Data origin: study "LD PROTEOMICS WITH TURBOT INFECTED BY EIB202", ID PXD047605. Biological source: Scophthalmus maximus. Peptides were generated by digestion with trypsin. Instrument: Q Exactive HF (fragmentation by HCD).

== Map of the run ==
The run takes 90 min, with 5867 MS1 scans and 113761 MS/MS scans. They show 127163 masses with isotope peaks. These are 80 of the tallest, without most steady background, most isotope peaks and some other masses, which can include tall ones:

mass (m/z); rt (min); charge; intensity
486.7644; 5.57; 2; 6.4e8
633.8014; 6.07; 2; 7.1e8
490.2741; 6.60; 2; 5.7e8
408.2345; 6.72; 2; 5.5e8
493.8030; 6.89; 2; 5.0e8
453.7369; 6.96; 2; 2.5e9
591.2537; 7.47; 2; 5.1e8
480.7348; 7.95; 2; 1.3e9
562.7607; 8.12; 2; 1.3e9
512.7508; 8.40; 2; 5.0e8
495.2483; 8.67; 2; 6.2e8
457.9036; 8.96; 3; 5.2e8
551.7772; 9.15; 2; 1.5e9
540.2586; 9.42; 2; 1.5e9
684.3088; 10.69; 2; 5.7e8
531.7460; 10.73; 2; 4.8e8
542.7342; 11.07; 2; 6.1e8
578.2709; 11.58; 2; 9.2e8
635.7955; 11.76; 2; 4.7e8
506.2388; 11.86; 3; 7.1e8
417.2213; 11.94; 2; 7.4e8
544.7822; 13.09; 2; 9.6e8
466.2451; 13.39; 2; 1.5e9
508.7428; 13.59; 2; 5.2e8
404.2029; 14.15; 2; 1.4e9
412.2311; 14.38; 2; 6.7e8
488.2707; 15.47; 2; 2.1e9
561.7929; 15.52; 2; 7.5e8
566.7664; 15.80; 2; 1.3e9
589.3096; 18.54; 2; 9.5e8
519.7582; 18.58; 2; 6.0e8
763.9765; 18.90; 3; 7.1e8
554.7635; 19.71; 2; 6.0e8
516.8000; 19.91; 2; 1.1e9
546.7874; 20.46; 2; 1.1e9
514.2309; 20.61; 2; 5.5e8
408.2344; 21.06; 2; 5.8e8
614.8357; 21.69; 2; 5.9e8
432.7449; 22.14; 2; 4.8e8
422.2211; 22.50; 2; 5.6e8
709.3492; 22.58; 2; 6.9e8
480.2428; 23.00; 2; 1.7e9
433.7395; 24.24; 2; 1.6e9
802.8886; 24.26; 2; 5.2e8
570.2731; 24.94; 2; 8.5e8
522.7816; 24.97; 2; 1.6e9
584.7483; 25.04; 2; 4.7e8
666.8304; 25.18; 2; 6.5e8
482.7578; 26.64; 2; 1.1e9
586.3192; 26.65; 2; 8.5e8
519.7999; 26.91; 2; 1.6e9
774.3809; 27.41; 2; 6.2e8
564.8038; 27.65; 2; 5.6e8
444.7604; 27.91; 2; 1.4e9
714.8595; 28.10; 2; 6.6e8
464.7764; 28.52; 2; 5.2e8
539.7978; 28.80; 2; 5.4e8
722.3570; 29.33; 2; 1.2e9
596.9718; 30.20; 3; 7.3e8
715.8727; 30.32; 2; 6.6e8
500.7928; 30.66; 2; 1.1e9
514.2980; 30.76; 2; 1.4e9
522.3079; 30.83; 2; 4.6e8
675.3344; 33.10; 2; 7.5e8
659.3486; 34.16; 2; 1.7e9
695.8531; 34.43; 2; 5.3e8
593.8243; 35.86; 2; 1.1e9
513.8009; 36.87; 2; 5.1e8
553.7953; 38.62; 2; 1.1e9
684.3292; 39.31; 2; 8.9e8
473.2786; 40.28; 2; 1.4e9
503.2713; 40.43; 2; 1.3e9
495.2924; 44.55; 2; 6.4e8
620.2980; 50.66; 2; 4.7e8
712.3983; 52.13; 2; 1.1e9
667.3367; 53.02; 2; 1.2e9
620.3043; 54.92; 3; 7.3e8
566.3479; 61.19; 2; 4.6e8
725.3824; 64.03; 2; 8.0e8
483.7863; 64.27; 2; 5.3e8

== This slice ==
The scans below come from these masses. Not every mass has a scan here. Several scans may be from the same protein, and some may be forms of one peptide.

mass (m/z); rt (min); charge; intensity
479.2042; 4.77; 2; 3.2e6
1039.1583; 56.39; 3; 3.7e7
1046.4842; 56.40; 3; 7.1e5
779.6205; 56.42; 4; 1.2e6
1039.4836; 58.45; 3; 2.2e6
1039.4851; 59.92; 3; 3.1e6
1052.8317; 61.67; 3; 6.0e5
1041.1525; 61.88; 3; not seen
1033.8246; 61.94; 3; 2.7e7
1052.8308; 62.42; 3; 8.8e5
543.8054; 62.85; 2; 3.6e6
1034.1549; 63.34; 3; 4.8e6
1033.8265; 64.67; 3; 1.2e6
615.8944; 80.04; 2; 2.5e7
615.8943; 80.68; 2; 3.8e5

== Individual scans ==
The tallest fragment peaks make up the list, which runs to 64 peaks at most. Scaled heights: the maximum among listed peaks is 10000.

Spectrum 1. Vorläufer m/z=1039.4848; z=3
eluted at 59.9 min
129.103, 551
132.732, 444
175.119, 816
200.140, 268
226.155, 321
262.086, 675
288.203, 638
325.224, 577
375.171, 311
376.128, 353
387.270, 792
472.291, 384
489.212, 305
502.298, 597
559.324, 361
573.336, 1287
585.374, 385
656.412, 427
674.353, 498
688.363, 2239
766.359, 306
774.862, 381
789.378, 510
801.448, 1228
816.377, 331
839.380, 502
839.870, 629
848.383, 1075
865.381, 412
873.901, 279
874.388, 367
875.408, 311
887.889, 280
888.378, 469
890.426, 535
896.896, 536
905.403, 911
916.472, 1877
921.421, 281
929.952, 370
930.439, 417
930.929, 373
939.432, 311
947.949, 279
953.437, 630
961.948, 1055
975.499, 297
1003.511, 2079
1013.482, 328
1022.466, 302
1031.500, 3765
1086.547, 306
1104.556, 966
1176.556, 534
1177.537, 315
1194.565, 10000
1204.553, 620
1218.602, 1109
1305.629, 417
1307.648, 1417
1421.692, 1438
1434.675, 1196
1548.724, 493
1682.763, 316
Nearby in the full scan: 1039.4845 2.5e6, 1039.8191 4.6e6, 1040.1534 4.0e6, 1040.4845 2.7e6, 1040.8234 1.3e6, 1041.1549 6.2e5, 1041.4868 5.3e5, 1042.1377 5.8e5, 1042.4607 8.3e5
Match: KPVFSN[+0.9840]DTITNSENM[+15.9949]NIYDDIDADVLR
P(correct): 0.99
Protein: ATP synthase F(1) complex subunit gamma, mitochondrial (F2P81_018955, A0A6A4SDI9)
Assignments: 175.119 -> y1, 226.155 -> b2, 262.086 -> int NM[+15.9949], 288.203 -> y2, 325.224 -> b3, 375.171 -> int M[+15.9949]NI, 376.128 -> int NM[+15.9949]N, 387.270 -> y3, 472.291 -> b4, 489.212 -> int NM[+15.9949]NI, 502.298 -> y4, 559.324 -> b5, 573.336 -> y5, 674.353 -> b6, 688.363 -> y6, 774.862 -> b14^2, 789.378 -> b7, 801.448 -> y7, 839.380 -> b15-18^2, 839.870 -> b15-17^2, 848.383 -> b15^2, 890.426 -> b8, 896.896 -> b16-17^2, 905.403 -> b16^2, 916.472 -> y8, 953.437 -> b17-17^2, 961.948 -> b17^2, 1003.511 -> b9, 1013.482 -> y9-18, 1031.500 -> y9, 1086.547 -> b10-18, 1104.556 -> b10, 1176.556 -> y10-18, 1177.537 -> y10-17, 1194.565 -> y10, 1218.602 -> b11, 1305.629 -> b12, 1307.648 -> y11, 1421.692 -> y12, 1434.675 -> b13, 1548.724 -> b14, 1682.763 -> y14

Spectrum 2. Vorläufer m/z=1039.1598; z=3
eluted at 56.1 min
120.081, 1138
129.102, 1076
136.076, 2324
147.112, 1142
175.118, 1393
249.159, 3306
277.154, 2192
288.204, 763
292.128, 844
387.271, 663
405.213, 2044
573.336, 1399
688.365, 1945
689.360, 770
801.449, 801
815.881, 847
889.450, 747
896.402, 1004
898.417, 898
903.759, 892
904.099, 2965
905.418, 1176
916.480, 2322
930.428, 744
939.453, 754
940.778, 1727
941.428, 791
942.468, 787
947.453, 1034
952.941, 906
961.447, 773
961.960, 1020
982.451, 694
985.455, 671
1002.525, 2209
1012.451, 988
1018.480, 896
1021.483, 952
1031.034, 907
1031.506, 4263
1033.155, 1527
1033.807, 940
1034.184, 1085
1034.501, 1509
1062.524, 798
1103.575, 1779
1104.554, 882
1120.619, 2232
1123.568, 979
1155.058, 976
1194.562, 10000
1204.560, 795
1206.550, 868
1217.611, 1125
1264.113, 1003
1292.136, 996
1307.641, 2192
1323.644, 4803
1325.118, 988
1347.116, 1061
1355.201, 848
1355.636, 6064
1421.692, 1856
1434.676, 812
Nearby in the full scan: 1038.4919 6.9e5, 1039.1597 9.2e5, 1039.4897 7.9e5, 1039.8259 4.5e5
Against scan 1, the neutral mass is about 0.98 Da lighter. The peaks in common include that scan's y5, y6, y7, y8, y9, y10, y11 and y12. Moved by the same mass, divided by the ion's charge: that scan's b8 to 889.450, b9 to 1002.525, b10 to 1103.575, b11 to 1217.611, b17^2 to 961.447.
Match: KPVFSNDTITNSENM[+15.9949]NIYDDIDADVLR
P(correct): 0.99
Protein: ATP synthase F(1) complex subunit gamma, mitochondrial (F2P81_018955, A0A6A4SDI9)
Assignments: 120.081 -> imm. F, 136.076 -> imm. Y, 175.118 -> y1, 249.159 -> int IY-28, 277.154 -> int IY, 288.204 -> y2, 387.271 -> y3, 573.336 -> y5, 688.365 -> y6, 801.449 -> y7, 889.450 -> b8, 896.402 -> b16-17^2, 916.480 -> y8, 941.428 -> y16-17^2, 952.941 -> b17-17^2, 961.447 -> b17^2, 1002.525 -> b9, 1031.506 -> y9, 1033.155 -> p-18^3, 1103.575 -> b10, 1194.562 -> y10, 1217.611 -> b11, 1307.641 -> y11, 1421.692 -> y12

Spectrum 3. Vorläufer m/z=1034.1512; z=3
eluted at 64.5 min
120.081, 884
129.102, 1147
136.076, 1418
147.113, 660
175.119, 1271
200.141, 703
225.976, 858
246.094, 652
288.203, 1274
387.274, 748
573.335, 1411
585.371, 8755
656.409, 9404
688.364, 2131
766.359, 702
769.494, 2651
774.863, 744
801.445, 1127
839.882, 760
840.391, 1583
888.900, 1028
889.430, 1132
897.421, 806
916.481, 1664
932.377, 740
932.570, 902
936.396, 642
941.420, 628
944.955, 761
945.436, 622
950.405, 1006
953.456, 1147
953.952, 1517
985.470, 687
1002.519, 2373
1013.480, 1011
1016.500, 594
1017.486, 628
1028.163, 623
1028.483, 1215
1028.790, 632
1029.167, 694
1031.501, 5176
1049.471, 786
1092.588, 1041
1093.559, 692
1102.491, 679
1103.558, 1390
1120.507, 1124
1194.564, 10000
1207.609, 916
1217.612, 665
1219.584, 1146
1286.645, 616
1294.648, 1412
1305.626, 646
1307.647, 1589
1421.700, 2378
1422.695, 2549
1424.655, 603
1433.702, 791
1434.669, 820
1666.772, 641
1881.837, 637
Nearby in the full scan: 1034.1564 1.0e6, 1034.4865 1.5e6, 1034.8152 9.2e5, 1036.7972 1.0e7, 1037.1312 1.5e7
Against scan 1, this peptide measures about 16.00 Da lighter. The peaks in common include that scan's y5, y6, y7, y8, y9, y10, y11 and y12. Shifted by that mass, divided by the ion's charge: scan 1's b15^2 to 840.391, b16^2 to 897.421, b17^2 to 953.952, y14 to 1666.772.
Match: KPVFSNDTITN[+0.9840]SENMNIYDDIDADVLR
P(correct): 0.55
Other candidates: KPVFSNDTITNSEN[+0.9840]MNIYDDIDADVLR (confidence 0.15); KPVFSNDTITNSENMNIYDDIDADVLR isolated at M+1 (confidence 0.05); another sequence or form (confidence 0.25)
Protein: ATP synthase F(1) complex subunit gamma, mitochondrial (F2P81_018955, A0A6A4SDI9), if the peptide is right
Assignments, assuming the first: 120.081 -> imm. F, 136.076 -> imm. Y, 175.119 -> y1, 288.203 -> y2, 387.274 -> y3, 573.335 -> y5, 688.364 -> y6, 766.359 -> b14-17^2, 774.863 -> b14^2, 801.445 -> y7, 840.391 -> b15^2, 888.900 -> b16-17^2, 889.430 -> b8, 897.421 -> b16^2, 916.481 -> y8, 944.955 -> b17-18^2, 945.436 -> b17-17^2, 953.952 -> b17^2, 1002.519 -> b9, 1013.480 -> y9-18, 1028.163 -> p-18^3, 1028.483 -> p-17^3, 1031.501 -> y9, 1103.558 -> b10, 1194.564 -> y10, 1305.626 -> b12, 1307.647 -> y11, 1421.700 -> y12, 1422.695 -> y12 isotope, 1434.669 -> b13, 1666.772 -> y14

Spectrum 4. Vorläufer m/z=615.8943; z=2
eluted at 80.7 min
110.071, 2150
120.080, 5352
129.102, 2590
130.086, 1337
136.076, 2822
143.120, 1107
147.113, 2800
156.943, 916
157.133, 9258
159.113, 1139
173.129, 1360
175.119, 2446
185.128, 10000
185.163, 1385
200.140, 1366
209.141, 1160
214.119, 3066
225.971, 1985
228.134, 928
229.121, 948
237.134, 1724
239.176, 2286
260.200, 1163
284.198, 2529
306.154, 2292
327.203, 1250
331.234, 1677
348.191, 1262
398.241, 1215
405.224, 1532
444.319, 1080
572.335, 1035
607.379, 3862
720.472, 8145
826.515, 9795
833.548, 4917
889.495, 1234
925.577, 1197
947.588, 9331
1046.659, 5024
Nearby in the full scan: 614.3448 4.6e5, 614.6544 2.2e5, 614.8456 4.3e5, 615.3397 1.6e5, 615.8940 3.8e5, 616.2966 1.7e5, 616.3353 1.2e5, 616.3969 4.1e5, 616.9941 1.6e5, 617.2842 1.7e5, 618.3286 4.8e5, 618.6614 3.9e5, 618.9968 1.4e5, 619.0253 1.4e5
Match: ALVNIIYLALK
P(correct): 0.99
Protein: ATP synthase F(1) complex subunit gamma, mitochondrial (F2P81_018955, A0A6A4SDI9)
Assignments: 129.102 -> y1-18, 130.086 -> y1-17, 136.076 -> imm. Y, 147.113 -> y1, 157.133 -> a2, 185.128 -> b2, 200.140 -> int NI-28, 214.119 -> int VN, 228.134 -> int NI, 260.200 -> y2, 284.198 -> b3, 327.203 -> int LVN, 331.234 -> y3, 348.191 -> int YLA, 398.241 -> b4, 444.319 -> y4, 607.379 -> y5, 720.472 -> y6, 833.548 -> y7, 947.588 -> y8, 1046.659 -> y9

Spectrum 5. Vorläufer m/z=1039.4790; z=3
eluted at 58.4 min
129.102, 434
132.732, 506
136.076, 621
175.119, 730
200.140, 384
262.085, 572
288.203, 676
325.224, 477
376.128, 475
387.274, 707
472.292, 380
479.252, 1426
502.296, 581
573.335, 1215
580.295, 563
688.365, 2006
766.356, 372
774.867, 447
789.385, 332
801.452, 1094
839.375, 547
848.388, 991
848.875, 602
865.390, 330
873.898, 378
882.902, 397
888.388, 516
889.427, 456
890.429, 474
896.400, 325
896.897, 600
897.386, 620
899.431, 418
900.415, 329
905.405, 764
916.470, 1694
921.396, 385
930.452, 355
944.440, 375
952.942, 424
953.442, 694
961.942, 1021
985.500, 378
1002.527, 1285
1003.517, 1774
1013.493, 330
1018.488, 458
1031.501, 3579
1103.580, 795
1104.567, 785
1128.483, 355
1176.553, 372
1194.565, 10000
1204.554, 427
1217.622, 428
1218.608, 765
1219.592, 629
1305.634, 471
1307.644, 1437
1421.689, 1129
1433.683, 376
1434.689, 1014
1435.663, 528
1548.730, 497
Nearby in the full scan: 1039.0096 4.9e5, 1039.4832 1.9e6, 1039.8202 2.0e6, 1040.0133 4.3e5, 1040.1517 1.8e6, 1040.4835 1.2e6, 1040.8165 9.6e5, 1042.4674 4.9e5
The same precursor as scan 1. Recurring here: scan 1's y5, y6, y7, y8, y9, y10, y11 and y12.
Match: KPVFSN[+0.9840]DTITNSENM[+15.9949]NIYDDIDADVLR
P(correct): 0.90
Protein: ATP synthase F(1) complex subunit gamma, mitochondrial (F2P81_018955, A0A6A4SDI9)
Assignments: 136.076 -> imm. Y, 175.119 -> y1, 262.085 -> int NM[+15.9949], 288.203 -> y2, 325.224 -> b3, 376.128 -> int NM[+15.9949]N, 387.274 -> y3, 472.292 -> b4, 502.296 -> y4, 573.335 -> y5, 688.365 -> y6, 766.356 -> b14-17^2, 774.867 -> b14^2, 789.385 -> b7, 801.452 -> y7, 839.375 -> b15-18^2, 848.388 -> b15^2, 890.429 -> b8, 896.400 -> b16-18^2, 896.897 -> b16-17^2, 899.431 -> y8-17, 905.405 -> b16^2, 916.470 -> y8, 952.942 -> b17-18^2, 953.442 -> b17-17^2, 961.942 -> b17^2, 985.500 -> b9-18, 1003.517 -> b9, 1013.493 -> y9-18, 1031.501 -> y9, 1104.567 -> b10, 1176.553 -> y10-18, 1194.565 -> y10, 1218.608 -> b11, 1305.634 -> b12, 1307.644 -> y11, 1421.689 -> y12, 1434.689 -> b13, 1548.730 -> b14

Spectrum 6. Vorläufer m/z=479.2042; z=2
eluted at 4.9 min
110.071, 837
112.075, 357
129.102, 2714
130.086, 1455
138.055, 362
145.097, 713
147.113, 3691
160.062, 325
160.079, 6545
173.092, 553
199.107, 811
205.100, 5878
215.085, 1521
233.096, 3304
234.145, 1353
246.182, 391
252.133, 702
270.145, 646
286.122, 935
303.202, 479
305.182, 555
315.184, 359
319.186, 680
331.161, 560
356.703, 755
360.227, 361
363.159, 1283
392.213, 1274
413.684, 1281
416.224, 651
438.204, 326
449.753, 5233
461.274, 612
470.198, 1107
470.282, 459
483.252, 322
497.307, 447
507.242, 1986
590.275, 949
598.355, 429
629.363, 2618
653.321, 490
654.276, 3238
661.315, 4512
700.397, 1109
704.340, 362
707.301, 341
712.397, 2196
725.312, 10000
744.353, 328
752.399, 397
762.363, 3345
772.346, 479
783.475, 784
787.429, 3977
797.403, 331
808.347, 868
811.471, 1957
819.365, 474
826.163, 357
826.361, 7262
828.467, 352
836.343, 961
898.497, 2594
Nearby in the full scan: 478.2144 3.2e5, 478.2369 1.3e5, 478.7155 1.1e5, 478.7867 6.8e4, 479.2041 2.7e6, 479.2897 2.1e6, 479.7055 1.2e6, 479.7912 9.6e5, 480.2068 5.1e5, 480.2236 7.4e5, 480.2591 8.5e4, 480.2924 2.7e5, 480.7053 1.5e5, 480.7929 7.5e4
Match: MTAM[+15.9949]DSASK
P(correct): 0.99
Protein: ATP synthase F(1) complex subunit gamma, mitochondrial (F2P81_018955, A0A6A4SDI9)
Assignments: 129.102 -> y1-18, 130.086 -> y1-17, 145.097 -> int TA-28, 147.113 -> y1, 173.092 -> int TA, 205.100 -> a2, 215.085 -> b2-18, 233.096 -> b2, 234.145 -> y2, 286.122 -> b3-18, 305.182 -> y3, 331.161 -> y7-64^2, 363.159 -> y7^2, 392.213 -> y4, 413.684 -> y8^2, 470.198 -> p-18^2, 507.242 -> y5, 590.275 -> y6-64, 654.276 -> y6, 661.315 -> y7-64, 707.301 -> y7-18, 725.312 -> y7, 762.363 -> y8-64, 808.347 -> y8-18, 826.361 -> y8

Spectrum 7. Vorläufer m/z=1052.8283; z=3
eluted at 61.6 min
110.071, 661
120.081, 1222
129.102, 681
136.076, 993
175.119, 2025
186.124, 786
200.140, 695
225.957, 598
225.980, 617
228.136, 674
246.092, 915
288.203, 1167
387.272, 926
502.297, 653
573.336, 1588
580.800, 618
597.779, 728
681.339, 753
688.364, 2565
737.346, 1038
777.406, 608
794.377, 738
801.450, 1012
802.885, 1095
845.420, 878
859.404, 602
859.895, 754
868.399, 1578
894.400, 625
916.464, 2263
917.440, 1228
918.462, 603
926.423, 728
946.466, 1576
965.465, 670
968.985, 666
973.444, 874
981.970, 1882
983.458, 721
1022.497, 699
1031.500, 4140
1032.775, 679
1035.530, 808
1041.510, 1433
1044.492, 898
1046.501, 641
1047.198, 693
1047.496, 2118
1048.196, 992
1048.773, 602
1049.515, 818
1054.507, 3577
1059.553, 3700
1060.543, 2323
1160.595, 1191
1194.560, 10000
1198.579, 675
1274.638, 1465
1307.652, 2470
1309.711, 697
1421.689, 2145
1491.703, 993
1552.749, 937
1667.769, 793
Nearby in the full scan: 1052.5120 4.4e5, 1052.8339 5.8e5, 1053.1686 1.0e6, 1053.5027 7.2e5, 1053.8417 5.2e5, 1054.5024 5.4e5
Against scan 2, the neutral mass is about 41.01 Da heavier. Shared peaks include scan 2's y5, y6, y7, y8, y9, y10, y11 and y12. Moved by the same mass, divided by the ion's charge: scan 2's b17^2 to 981.970.
Match: [+57.0215]-KPVFSNDTITNSENMNIYDDIDADVLR
P(correct): 0.75
Other candidates: K[+57.0215]PVFSNDTITNSENMNIYDDIDADVLR (confidence 0.05); another sequence or form (confidence 0.20)
Protein: ATP synthase F(1) complex subunit gamma, mitochondrial (F2P81_018955, A0A6A4SDI9), if the peptide is right
Assignments, assuming the first: 120.081 -> imm. F, 136.076 -> imm. Y, 175.119 -> y1, 186.124 -> b1, 200.140 -> int NI-28, 228.136 -> int NI, 246.092 -> int NM, 288.203 -> y2, 387.272 -> y3, 502.297 -> y4, 573.336 -> y5, 580.800 -> b10^2, 597.779 -> y10^2, 681.339 -> b12^2, 688.364 -> y6, 737.346 -> b13-17^2, 794.377 -> b14-17^2, 801.450 -> y7, 802.885 -> b14^2, 845.420 -> b7, 859.404 -> b15-18^2, 859.895 -> b15-17^2, 868.399 -> b15^2, 916.464 -> y8, 946.466 -> b8, 973.444 -> b17-17^2, 981.970 -> b17^2, 1031.500 -> y9, 1054.507 -> b18-18^2, 1059.553 -> b9, 1160.595 -> b10, 1194.560 -> y10, 1274.638 -> b11, 1307.652 -> y11, 1421.689 -> y12, 1491.703 -> b26^2, 1552.749 -> y13

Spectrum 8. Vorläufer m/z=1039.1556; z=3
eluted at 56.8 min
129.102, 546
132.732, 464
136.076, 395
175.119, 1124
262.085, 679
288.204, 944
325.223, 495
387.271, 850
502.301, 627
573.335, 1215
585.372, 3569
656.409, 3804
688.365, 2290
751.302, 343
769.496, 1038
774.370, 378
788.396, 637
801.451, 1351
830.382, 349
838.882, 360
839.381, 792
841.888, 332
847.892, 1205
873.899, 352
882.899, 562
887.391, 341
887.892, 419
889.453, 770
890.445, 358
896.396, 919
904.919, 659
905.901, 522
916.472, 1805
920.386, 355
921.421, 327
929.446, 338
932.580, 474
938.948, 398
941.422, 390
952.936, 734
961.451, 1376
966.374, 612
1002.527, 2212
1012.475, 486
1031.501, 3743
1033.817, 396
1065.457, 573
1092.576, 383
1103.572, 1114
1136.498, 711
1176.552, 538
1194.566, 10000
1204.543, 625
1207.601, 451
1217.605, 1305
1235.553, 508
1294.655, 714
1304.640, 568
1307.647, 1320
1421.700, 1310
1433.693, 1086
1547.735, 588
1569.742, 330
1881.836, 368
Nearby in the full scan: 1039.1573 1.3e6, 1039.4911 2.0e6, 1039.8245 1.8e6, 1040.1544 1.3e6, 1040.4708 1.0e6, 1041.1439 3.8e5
The same precursor as scan 2. Shared peaks include scan 2's y5, y6, y7, y8, y9, y10, y11 and y12.
Match: KPVFSNDTITNSENM[+15.9949]NIYDDIDADVLR
P(correct): 0.99
Protein: ATP synthase F(1) complex subunit gamma, mitochondrial (F2P81_018955, A0A6A4SDI9)
Assignments: 136.076 -> imm. Y, 175.119 -> y1, 262.085 -> int NM[+15.9949], 288.204 -> y2, 325.223 -> b3, 387.271 -> y3, 502.301 -> y4, 573.335 -> y5, 688.365 -> y6, 774.370 -> b14^2, 788.396 -> b7, 801.451 -> y7, 838.882 -> b15-18^2, 839.381 -> b15-17^2, 841.888 -> y14^2, 847.892 -> b15^2, 889.453 -> b8, 896.396 -> b16-17^2, 904.919 -> b16^2, 916.472 -> y8, 941.422 -> y16-17^2, 952.936 -> b17-17^2, 961.451 -> b17^2, 1002.527 -> b9, 1031.501 -> y9, 1103.572 -> b10, 1176.552 -> y10-18, 1194.566 -> y10, 1217.605 -> b11, 1304.640 -> b12, 1307.647 -> y11, 1421.700 -> y12, 1433.693 -> b13, 1547.735 -> b14, 1881.836 -> y16-17

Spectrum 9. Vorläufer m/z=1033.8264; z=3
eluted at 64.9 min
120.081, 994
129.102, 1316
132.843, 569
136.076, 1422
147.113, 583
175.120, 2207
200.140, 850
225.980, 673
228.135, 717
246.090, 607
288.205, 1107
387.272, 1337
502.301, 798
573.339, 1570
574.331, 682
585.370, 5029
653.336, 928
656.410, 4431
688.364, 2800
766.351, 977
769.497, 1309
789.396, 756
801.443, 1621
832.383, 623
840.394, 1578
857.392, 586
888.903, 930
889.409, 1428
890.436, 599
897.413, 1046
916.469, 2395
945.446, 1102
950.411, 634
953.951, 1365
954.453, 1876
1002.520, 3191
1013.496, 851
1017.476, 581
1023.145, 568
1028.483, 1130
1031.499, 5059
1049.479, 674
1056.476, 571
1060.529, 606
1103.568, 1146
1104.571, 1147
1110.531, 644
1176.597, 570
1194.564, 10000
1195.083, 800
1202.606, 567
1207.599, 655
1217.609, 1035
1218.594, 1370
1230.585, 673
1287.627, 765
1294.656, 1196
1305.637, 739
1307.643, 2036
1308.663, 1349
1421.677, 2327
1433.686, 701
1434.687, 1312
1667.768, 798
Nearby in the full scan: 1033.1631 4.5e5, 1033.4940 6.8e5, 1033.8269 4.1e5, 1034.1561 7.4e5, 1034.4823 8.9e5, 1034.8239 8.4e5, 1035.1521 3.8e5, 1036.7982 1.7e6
Relative to scan 8, this peptide measures about 15.99 Da lighter. The peaks in common include that scan's y5, y6, y7, y8, y9, y10, y11 and y12.
Match: KPVFSNDTITNSENMNIYDDIDADVLR
P(correct): 0.99
Protein: ATP synthase F(1) complex subunit gamma, mitochondrial (F2P81_018955, A0A6A4SDI9)
Assignments: 120.081 -> imm. F, 136.076 -> imm. Y, 175.120 -> y1, 228.135 -> b4-17^2, 246.090 -> int NM, 288.205 -> y2, 387.272 -> y3, 502.301 -> y4, 573.339 -> y5, 688.364 -> y6, 801.443 -> y7, 889.409 -> y15-18^2, 916.469 -> y8, 1002.520 -> b9, 1013.496 -> y9-18, 1031.499 -> y9, 1049.479 -> y18^2, 1103.568 -> b10, 1104.571 -> b10 isotope, 1194.564 -> y10, 1217.609 -> b11, 1287.627 -> b12-17, 1307.643 -> y11, 1421.677 -> y12, 1433.686 -> b13

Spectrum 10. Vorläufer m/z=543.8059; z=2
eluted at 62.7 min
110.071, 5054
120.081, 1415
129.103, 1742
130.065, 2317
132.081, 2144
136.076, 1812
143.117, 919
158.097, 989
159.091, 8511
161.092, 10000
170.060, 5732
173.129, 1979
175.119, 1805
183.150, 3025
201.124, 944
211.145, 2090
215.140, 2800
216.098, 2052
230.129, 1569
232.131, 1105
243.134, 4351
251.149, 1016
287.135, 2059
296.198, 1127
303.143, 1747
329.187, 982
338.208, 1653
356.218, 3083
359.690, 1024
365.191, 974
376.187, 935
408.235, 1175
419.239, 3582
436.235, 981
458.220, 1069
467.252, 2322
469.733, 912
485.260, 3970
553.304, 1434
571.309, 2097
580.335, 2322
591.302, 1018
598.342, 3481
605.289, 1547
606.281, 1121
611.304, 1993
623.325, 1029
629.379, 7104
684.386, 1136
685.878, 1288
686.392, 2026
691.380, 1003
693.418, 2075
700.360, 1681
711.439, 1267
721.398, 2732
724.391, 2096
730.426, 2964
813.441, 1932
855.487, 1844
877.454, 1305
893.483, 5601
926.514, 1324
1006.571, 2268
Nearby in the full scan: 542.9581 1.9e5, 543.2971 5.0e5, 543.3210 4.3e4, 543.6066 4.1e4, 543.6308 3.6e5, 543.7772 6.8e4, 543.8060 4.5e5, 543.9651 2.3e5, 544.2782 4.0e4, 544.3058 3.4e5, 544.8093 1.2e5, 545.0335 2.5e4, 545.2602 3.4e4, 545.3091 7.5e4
Match: ELIEIISGAAA
P(correct): 0.99
Protein: ATP synthase F(1) complex subunit gamma, mitochondrial (F2P81_018955, A0A6A4SDI9)
Assignments: 161.092 -> y2, 215.140 -> a2, 216.098 -> int SGA, 232.131 -> y3, 243.134 -> b2, 287.135 -> int SGAA, 338.208 -> b3-18, 356.218 -> b3, 376.187 -> y5, 467.252 -> b4-18, 485.260 -> b4, 580.335 -> b5-18, 598.342 -> b5, 693.418 -> b6-18, 711.439 -> b6, 855.487 -> b8, 926.514 -> b9

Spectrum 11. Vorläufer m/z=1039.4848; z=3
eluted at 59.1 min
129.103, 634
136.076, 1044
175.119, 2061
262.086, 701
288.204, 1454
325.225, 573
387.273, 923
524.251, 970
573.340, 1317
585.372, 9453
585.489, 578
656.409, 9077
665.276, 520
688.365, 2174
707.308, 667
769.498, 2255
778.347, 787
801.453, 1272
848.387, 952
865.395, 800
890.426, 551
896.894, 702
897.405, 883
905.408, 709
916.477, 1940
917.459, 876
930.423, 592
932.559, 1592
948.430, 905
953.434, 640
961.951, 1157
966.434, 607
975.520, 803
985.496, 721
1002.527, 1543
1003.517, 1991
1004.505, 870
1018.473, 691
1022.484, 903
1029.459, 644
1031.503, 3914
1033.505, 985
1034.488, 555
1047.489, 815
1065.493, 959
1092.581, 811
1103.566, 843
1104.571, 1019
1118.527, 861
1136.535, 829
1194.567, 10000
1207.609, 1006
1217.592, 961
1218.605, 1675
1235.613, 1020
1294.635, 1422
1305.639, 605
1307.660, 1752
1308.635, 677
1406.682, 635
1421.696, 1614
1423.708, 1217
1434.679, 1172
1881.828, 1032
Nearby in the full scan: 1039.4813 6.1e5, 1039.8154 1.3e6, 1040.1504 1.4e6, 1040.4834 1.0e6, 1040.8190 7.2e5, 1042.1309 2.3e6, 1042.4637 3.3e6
The same precursor as scan 1. The peaks in common include scan 1's y5, y6, y7, y8, y9, y10, y11 and y12.
Match: KPVFSN[+0.9840]DTITNSENM[+15.9949]NIYDDIDADVLR
P(correct): 0.90
Protein: ATP synthase F(1) complex subunit gamma, mitochondrial (F2P81_018955, A0A6A4SDI9)
Assignments: 136.076 -> imm. Y, 175.119 -> y1, 262.086 -> int NM[+15.9949], 288.204 -> y2, 325.225 -> b3, 387.273 -> y3, 573.340 -> y5, 688.365 -> y6, 801.453 -> y7, 848.387 -> b15^2, 890.426 -> b8, 896.894 -> b16-17^2, 897.405 -> y15-18^2, 905.408 -> b16^2, 916.477 -> y8, 953.434 -> b17-17^2, 961.951 -> b17^2, 975.520 -> a9, 985.496 -> b9-18, 1003.517 -> b9, 1031.503 -> y9, 1104.571 -> b10, 1194.567 -> y10, 1218.605 -> b11, 1305.639 -> b12, 1307.660 -> y11, 1406.682 -> a13, 1421.696 -> y12, 1434.679 -> b13, 1881.828 -> y16-17

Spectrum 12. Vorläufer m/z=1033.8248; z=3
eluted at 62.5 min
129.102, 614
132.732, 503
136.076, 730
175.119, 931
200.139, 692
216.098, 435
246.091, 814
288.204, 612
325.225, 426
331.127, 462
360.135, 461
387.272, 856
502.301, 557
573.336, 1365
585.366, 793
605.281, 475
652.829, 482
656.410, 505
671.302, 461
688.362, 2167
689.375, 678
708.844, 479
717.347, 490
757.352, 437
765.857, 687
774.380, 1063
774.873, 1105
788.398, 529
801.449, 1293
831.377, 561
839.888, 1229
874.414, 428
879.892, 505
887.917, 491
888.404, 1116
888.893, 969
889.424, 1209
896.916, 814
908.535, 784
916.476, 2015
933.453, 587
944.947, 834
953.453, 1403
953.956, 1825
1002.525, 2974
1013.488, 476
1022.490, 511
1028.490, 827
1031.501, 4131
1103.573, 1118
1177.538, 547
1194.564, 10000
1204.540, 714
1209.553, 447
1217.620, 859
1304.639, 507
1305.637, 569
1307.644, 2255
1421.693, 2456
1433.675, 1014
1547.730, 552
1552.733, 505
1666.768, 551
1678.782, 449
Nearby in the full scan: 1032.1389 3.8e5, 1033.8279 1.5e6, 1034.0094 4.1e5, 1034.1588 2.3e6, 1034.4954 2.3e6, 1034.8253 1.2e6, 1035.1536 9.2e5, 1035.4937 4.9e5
Same precursor as scan 9, but 2 min earlier. The peaks in common include scan 9's y5, y6, y7, y8, y9, y10, y11 and y12.
Match: KPVFSNDTITNSENMNIYDDIDADVLR
P(correct): 0.99
Protein: ATP synthase F(1) complex subunit gamma, mitochondrial (F2P81_018955, A0A6A4SDI9)
Assignments: 136.076 -> imm. Y, 175.119 -> y1, 216.098 -> int TN, 246.091 -> int NM, 288.204 -> y2, 325.225 -> b3, 331.127 -> int NDT, 360.135 -> int NMN, 387.272 -> y3, 502.301 -> y4, 573.336 -> y5, 652.829 -> b12^2, 688.362 -> y6, 708.844 -> b13-17^2, 717.347 -> b13^2, 765.857 -> b14-17^2, 774.380 -> b14^2, 788.398 -> b7, 801.449 -> y7, 831.377 -> b15-17^2, 839.888 -> b15^2, 887.917 -> b16-18^2, 888.404 -> b16-17^2, 896.916 -> b16^2, 916.476 -> y8, 944.947 -> b17-17^2, 953.453 -> b17^2, 953.956 -> b17^2 isotope, 1002.525 -> b9, 1013.488 -> y9-18, 1031.501 -> y9, 1103.573 -> b10, 1177.538 -> y10-17, 1194.564 -> y10, 1217.620 -> b11, 1304.639 -> b12, 1305.637 -> b12 isotope, 1307.644 -> y11, 1421.693 -> y12, 1433.675 -> b13, 1547.730 -> b14, 1552.733 -> y13, 1666.768 -> y14, 1678.782 -> b15

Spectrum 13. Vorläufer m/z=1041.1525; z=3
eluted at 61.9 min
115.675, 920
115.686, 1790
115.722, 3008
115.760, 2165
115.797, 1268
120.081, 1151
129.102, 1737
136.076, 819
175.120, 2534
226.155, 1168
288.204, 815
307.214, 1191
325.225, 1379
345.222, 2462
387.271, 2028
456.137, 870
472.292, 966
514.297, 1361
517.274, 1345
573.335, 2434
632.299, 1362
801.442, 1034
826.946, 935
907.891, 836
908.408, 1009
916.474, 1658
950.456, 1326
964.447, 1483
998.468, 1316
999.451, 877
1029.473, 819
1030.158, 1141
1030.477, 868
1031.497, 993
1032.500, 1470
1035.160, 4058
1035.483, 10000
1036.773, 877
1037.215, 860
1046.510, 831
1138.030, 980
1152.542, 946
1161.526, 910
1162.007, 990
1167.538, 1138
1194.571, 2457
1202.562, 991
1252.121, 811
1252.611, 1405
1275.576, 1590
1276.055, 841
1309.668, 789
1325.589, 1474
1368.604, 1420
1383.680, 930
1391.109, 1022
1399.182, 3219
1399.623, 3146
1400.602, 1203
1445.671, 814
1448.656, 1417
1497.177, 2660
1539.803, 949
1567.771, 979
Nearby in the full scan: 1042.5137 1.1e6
Against scan 9, the neutral mass is about 21.98 Da heavier. The peaks in common include scan 9's y1, y2, y3, y5, y7, y8, y9 and y10.
Match: KPVFSNDTITNSENMNIYDDIDADVLR + a sodium ion in place of a proton (+21.982 Da) (site open)
P(correct): 0.90
Protein: ATP synthase F(1) complex subunit gamma, mitochondrial (F2P81_018955, A0A6A4SDI9)
Assignments: 120.081 -> imm. F, 136.076 -> imm. Y, 175.120 -> y1, 226.155 -> b2, 288.204 -> y2, 307.214 -> b3-18, 325.225 -> b3, 387.271 -> y3, 472.292 -> b4, 573.335 -> y5, 801.442 -> y7, 907.891 -> b16^2, 916.474 -> y8, 964.447 -> b17^2, 1031.497 -> y9, 1035.160 -> p-18^3, 1035.483 -> p-17^3, 1167.538 -> y20^2, 1194.571 -> y10, 1325.589 -> y23^2, 1448.656 -> y25^2, 1497.177 -> y26^2

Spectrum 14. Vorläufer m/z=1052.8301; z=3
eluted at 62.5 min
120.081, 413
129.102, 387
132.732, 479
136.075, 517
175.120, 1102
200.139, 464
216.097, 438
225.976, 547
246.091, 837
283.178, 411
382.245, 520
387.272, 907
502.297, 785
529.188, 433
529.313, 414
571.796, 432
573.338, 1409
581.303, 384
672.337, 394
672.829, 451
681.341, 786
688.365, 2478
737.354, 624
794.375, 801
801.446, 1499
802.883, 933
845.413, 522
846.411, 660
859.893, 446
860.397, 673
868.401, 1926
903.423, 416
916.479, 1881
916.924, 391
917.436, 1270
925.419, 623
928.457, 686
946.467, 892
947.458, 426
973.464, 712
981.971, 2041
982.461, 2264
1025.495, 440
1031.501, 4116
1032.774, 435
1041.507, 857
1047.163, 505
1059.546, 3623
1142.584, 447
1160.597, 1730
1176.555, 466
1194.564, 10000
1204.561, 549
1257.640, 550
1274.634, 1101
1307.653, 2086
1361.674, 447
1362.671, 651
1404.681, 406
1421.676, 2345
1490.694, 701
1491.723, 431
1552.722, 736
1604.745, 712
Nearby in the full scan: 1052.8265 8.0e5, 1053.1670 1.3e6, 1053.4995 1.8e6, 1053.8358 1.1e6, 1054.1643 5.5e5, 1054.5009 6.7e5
Compared with scan 9, the neutral mass is about 57.01 Da heavier. Recurring here: scan 9's y5, y6, y7, y8, y9, y10, y11 and y12. Shifted by that mass: that scan's b9 to 1059.546, b10 to 1160.597, b11 to 1274.634, b13 to 1490.694.
Match: [+57.0215]-KPVFSNDTITNSENMNIYDDIDADVLR
P(correct): 0.60
Other candidates: K[+57.0215]PVFSNDTITNSENMNIYDDIDADVLR (confidence 0.10); another sequence or form (confidence 0.30)
Protein: ATP synthase F(1) complex subunit gamma, mitochondrial (F2P81_018955, A0A6A4SDI9), if the peptide is right
Assignments, assuming the first: 120.081 -> imm. F, 136.075 -> imm. Y, 175.120 -> y1, 216.097 -> int TN, 246.091 -> int NM, 283.178 -> b2, 382.245 -> b3, 387.272 -> y3, 502.297 -> y4, 529.313 -> b4, 571.796 -> b10-18^2, 573.338 -> y5, 672.337 -> b12-18^2, 672.829 -> b12-17^2, 681.341 -> b12^2, 688.365 -> y6, 737.354 -> b13-17^2, 794.375 -> b14-17^2, 801.446 -> y7, 802.883 -> b14^2, 845.413 -> b7, 859.893 -> b15-17^2, 860.397 -> b15-17^2 isotope, 868.401 -> b15^2, 916.479 -> y8, 916.924 -> b16-17^2, 925.419 -> b16^2, 928.457 -> b8-18, 946.467 -> b8, 973.464 -> b17-17^2, 981.971 -> b17^2, 1031.501 -> y9, 1047.163 -> p-17^3, 1059.546 -> b9, 1142.584 -> b10-18, 1160.597 -> b10, 1176.555 -> y10-18, 1194.564 -> y10, 1274.634 -> b11, 1307.653 -> y11, 1361.674 -> b12, 1362.671 -> b12 isotope, 1404.681 -> y12-17, 1421.676 -> y12, 1490.694 -> b13, 1552.722 -> y13, 1604.745 -> b14

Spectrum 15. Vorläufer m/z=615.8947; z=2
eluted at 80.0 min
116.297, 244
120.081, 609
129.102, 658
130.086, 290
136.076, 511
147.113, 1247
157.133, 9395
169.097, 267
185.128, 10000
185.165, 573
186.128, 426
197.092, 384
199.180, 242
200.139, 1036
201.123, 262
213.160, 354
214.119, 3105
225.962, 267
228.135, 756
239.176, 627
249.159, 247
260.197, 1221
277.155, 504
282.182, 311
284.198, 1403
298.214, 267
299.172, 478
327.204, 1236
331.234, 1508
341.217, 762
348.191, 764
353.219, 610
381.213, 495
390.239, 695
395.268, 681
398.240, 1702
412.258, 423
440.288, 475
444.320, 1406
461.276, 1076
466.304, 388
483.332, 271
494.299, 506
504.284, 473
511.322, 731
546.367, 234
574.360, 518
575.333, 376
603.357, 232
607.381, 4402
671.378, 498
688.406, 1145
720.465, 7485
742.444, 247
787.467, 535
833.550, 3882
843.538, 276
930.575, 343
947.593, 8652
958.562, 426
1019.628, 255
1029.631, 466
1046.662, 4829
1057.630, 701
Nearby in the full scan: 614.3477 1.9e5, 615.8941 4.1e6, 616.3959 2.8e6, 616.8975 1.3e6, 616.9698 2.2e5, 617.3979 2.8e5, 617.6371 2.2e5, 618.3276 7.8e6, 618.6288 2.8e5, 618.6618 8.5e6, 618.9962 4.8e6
Same precursor as scan 4. The peaks in common include that scan's y2, y3, y4, y5, y6, y7, y8 and y9.
Match: ALVNIIYLALK
P(correct): 0.99
Protein: ATP synthase F(1) complex subunit gamma, mitochondrial (F2P81_018955, A0A6A4SDI9)
Assignments: 129.102 -> y1-18, 130.086 -> y1-17, 136.076 -> imm. Y, 147.113 -> y1, 157.133 -> a2, 185.128 -> b2, 185.165 -> int LV-28, 200.139 -> int NI-28, 213.160 -> int LV, 214.119 -> int VN, 228.135 -> int NI, 249.159 -> int IY-28, 260.197 -> y2, 277.155 -> int IY, 284.198 -> b3, 298.214 -> int LAL, 327.204 -> int LVN, 331.234 -> y3, 341.217 -> int NII, 348.191 -> int YLA, 381.213 -> b4-17, 390.239 -> int IIY, 398.240 -> b4, 440.288 -> int LVNI, 444.320 -> y4, 461.276 -> int IYLA, 483.332 -> a5, 494.299 -> b5-17, 504.284 -> int NIIY, 511.322 -> b5, 607.381 -> y5, 720.465 -> y6, 787.467 -> b7, 833.550 -> y7, 930.575 -> y8-17, 947.593 -> y8, 1029.631 -> y9-17, 1046.662 -> y9

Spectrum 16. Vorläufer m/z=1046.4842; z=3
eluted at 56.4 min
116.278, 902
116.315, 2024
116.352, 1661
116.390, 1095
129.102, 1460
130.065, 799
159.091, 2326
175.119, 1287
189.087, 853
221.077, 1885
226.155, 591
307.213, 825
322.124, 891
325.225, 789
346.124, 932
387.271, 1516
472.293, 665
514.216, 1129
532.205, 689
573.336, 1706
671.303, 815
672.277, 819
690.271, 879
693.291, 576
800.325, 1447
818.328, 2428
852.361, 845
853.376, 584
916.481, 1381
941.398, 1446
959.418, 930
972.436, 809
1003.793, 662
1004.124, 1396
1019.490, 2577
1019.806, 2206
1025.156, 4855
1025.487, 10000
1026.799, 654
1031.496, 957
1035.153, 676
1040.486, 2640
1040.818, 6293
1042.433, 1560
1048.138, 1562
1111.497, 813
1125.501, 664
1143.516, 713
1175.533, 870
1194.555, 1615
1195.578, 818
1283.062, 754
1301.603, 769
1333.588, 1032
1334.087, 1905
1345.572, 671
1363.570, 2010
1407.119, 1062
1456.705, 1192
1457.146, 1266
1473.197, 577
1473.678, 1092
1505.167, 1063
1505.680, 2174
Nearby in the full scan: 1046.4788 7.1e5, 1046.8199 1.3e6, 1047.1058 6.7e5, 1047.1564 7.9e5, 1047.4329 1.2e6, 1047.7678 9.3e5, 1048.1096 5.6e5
Match: KPVFSNDTITNSENM[+15.9949]NIYDDIDADVLR plus a sodium ion in place of a proton (+21.982 Da), site not determined
P(correct): 0.40
Other candidates: another sequence or form (confidence 0.60)
Protein: ATP synthase F(1) complex subunit gamma, mitochondrial (F2P81_018955, A0A6A4SDI9), if the peptide is right
Assignments: 175.119 -> y1, 226.155 -> b2, 307.213 -> b3-18, 325.225 -> b3, 387.271 -> y3, 472.293 -> b4, 573.336 -> y5, 916.481 -> y8, 972.436 -> b17^2, 1025.156 -> p-64^3, 1025.487 -> p-64^3 isotope, 1031.496 -> y9, 1040.486 -> p-18^3, 1040.818 -> p-17^3, 1111.497 -> b19^2, 1175.533 -> y20^2, 1194.555 -> y10, 1283.062 -> b22^2, 1333.588 -> y23^2, 1334.087 -> y23^2 isotope, 1407.119 -> y24^2, 1473.678 -> b26-17^2, 1505.167 -> y26^2, 1505.680 -> y26^2 isotope

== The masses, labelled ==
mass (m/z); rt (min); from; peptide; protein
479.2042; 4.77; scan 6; MTAM[+15.9949]DSASK; ATP synthase F(1) complex subunit gamma, mitochondrial (A0A6A4SDI9)
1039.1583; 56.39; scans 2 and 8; KPVFSNDTITNSENM[+15.9949]NIYDDIDADVLR; ATP synthase F(1) complex subunit gamma, mitochondrial (A0A6A4SDI9)
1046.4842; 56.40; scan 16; KPVFSNDTITNSENM[+15.9949]NIYDDIDADVLR and a sodium ion in place of a proton (+21.982 Da), position not fixed by the fragments (only a guess); ATP synthase F(1) complex subunit gamma, mitochondrial (A0A6A4SDI9), if the peptide is right
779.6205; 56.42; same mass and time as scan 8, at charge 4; KPVFSNDTITNSENM[+15.9949]NIYDDIDADVLR; ATP synthase F(1) complex subunit gamma, mitochondrial (A0A6A4SDI9)
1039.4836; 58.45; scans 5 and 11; KPVFSN[+0.9840]DTITNSENM[+15.9949]NIYDDIDADVLR; ATP synthase F(1) complex subunit gamma, mitochondrial (A0A6A4SDI9)
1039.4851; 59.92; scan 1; KPVFSN[+0.9840]DTITNSENM[+15.9949]NIYDDIDADVLR; ATP synthase F(1) complex subunit gamma, mitochondrial (A0A6A4SDI9)
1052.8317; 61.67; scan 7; [+57.0215]-KPVFSNDTITNSENMNIYDDIDADVLR (uncertain); ATP synthase F(1) complex subunit gamma, mitochondrial (A0A6A4SDI9), if the peptide is right
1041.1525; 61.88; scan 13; KPVFSNDTITNSENMNIYDDIDADVLR, carrying a sodium ion in place of a proton (+21.982 Da) at an undetermined site; ATP synthase F(1) complex subunit gamma, mitochondrial (A0A6A4SDI9)
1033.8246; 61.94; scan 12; KPVFSNDTITNSENMNIYDDIDADVLR; ATP synthase F(1) complex subunit gamma, mitochondrial (A0A6A4SDI9)
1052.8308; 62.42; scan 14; [+57.0215]-KPVFSNDTITNSENMNIYDDIDADVLR (uncertain); ATP synthase F(1) complex subunit gamma, mitochondrial (A0A6A4SDI9), if the peptide is right
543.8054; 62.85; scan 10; ELIEIISGAAA; ATP synthase F(1) complex subunit gamma, mitochondrial (A0A6A4SDI9)
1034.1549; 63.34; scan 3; KPVFSNDTITN[+0.9840]SENMNIYDDIDADVLR (uncertain); ATP synthase F(1) complex subunit gamma, mitochondrial (A0A6A4SDI9), if the peptide is right
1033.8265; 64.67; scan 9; KPVFSNDTITNSENMNIYDDIDADVLR; ATP synthase F(1) complex subunit gamma, mitochondrial (A0A6A4SDI9)
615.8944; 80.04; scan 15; ALVNIIYLALK; ATP synthase F(1) complex subunit gamma, mitochondrial (A0A6A4SDI9)
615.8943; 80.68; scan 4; ALVNIIYLALK; ATP synthase F(1) complex subunit gamma, mitochondrial (A0A6A4SDI9)

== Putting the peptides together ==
- Scans 1, 2, 4, 5, 6, 8, 9, 10, 11, 12, 13 and 15: 4 peptides of ATP synthase F(1) complex subunit gamma, mitochondrial (F2P81_018955, A0A6A4SDI9). These scans cover residues 197-223, 229-239, 250-258 and 282-292 of its 388 residues. Scans 3, 7, 14 and 16 may belong here too.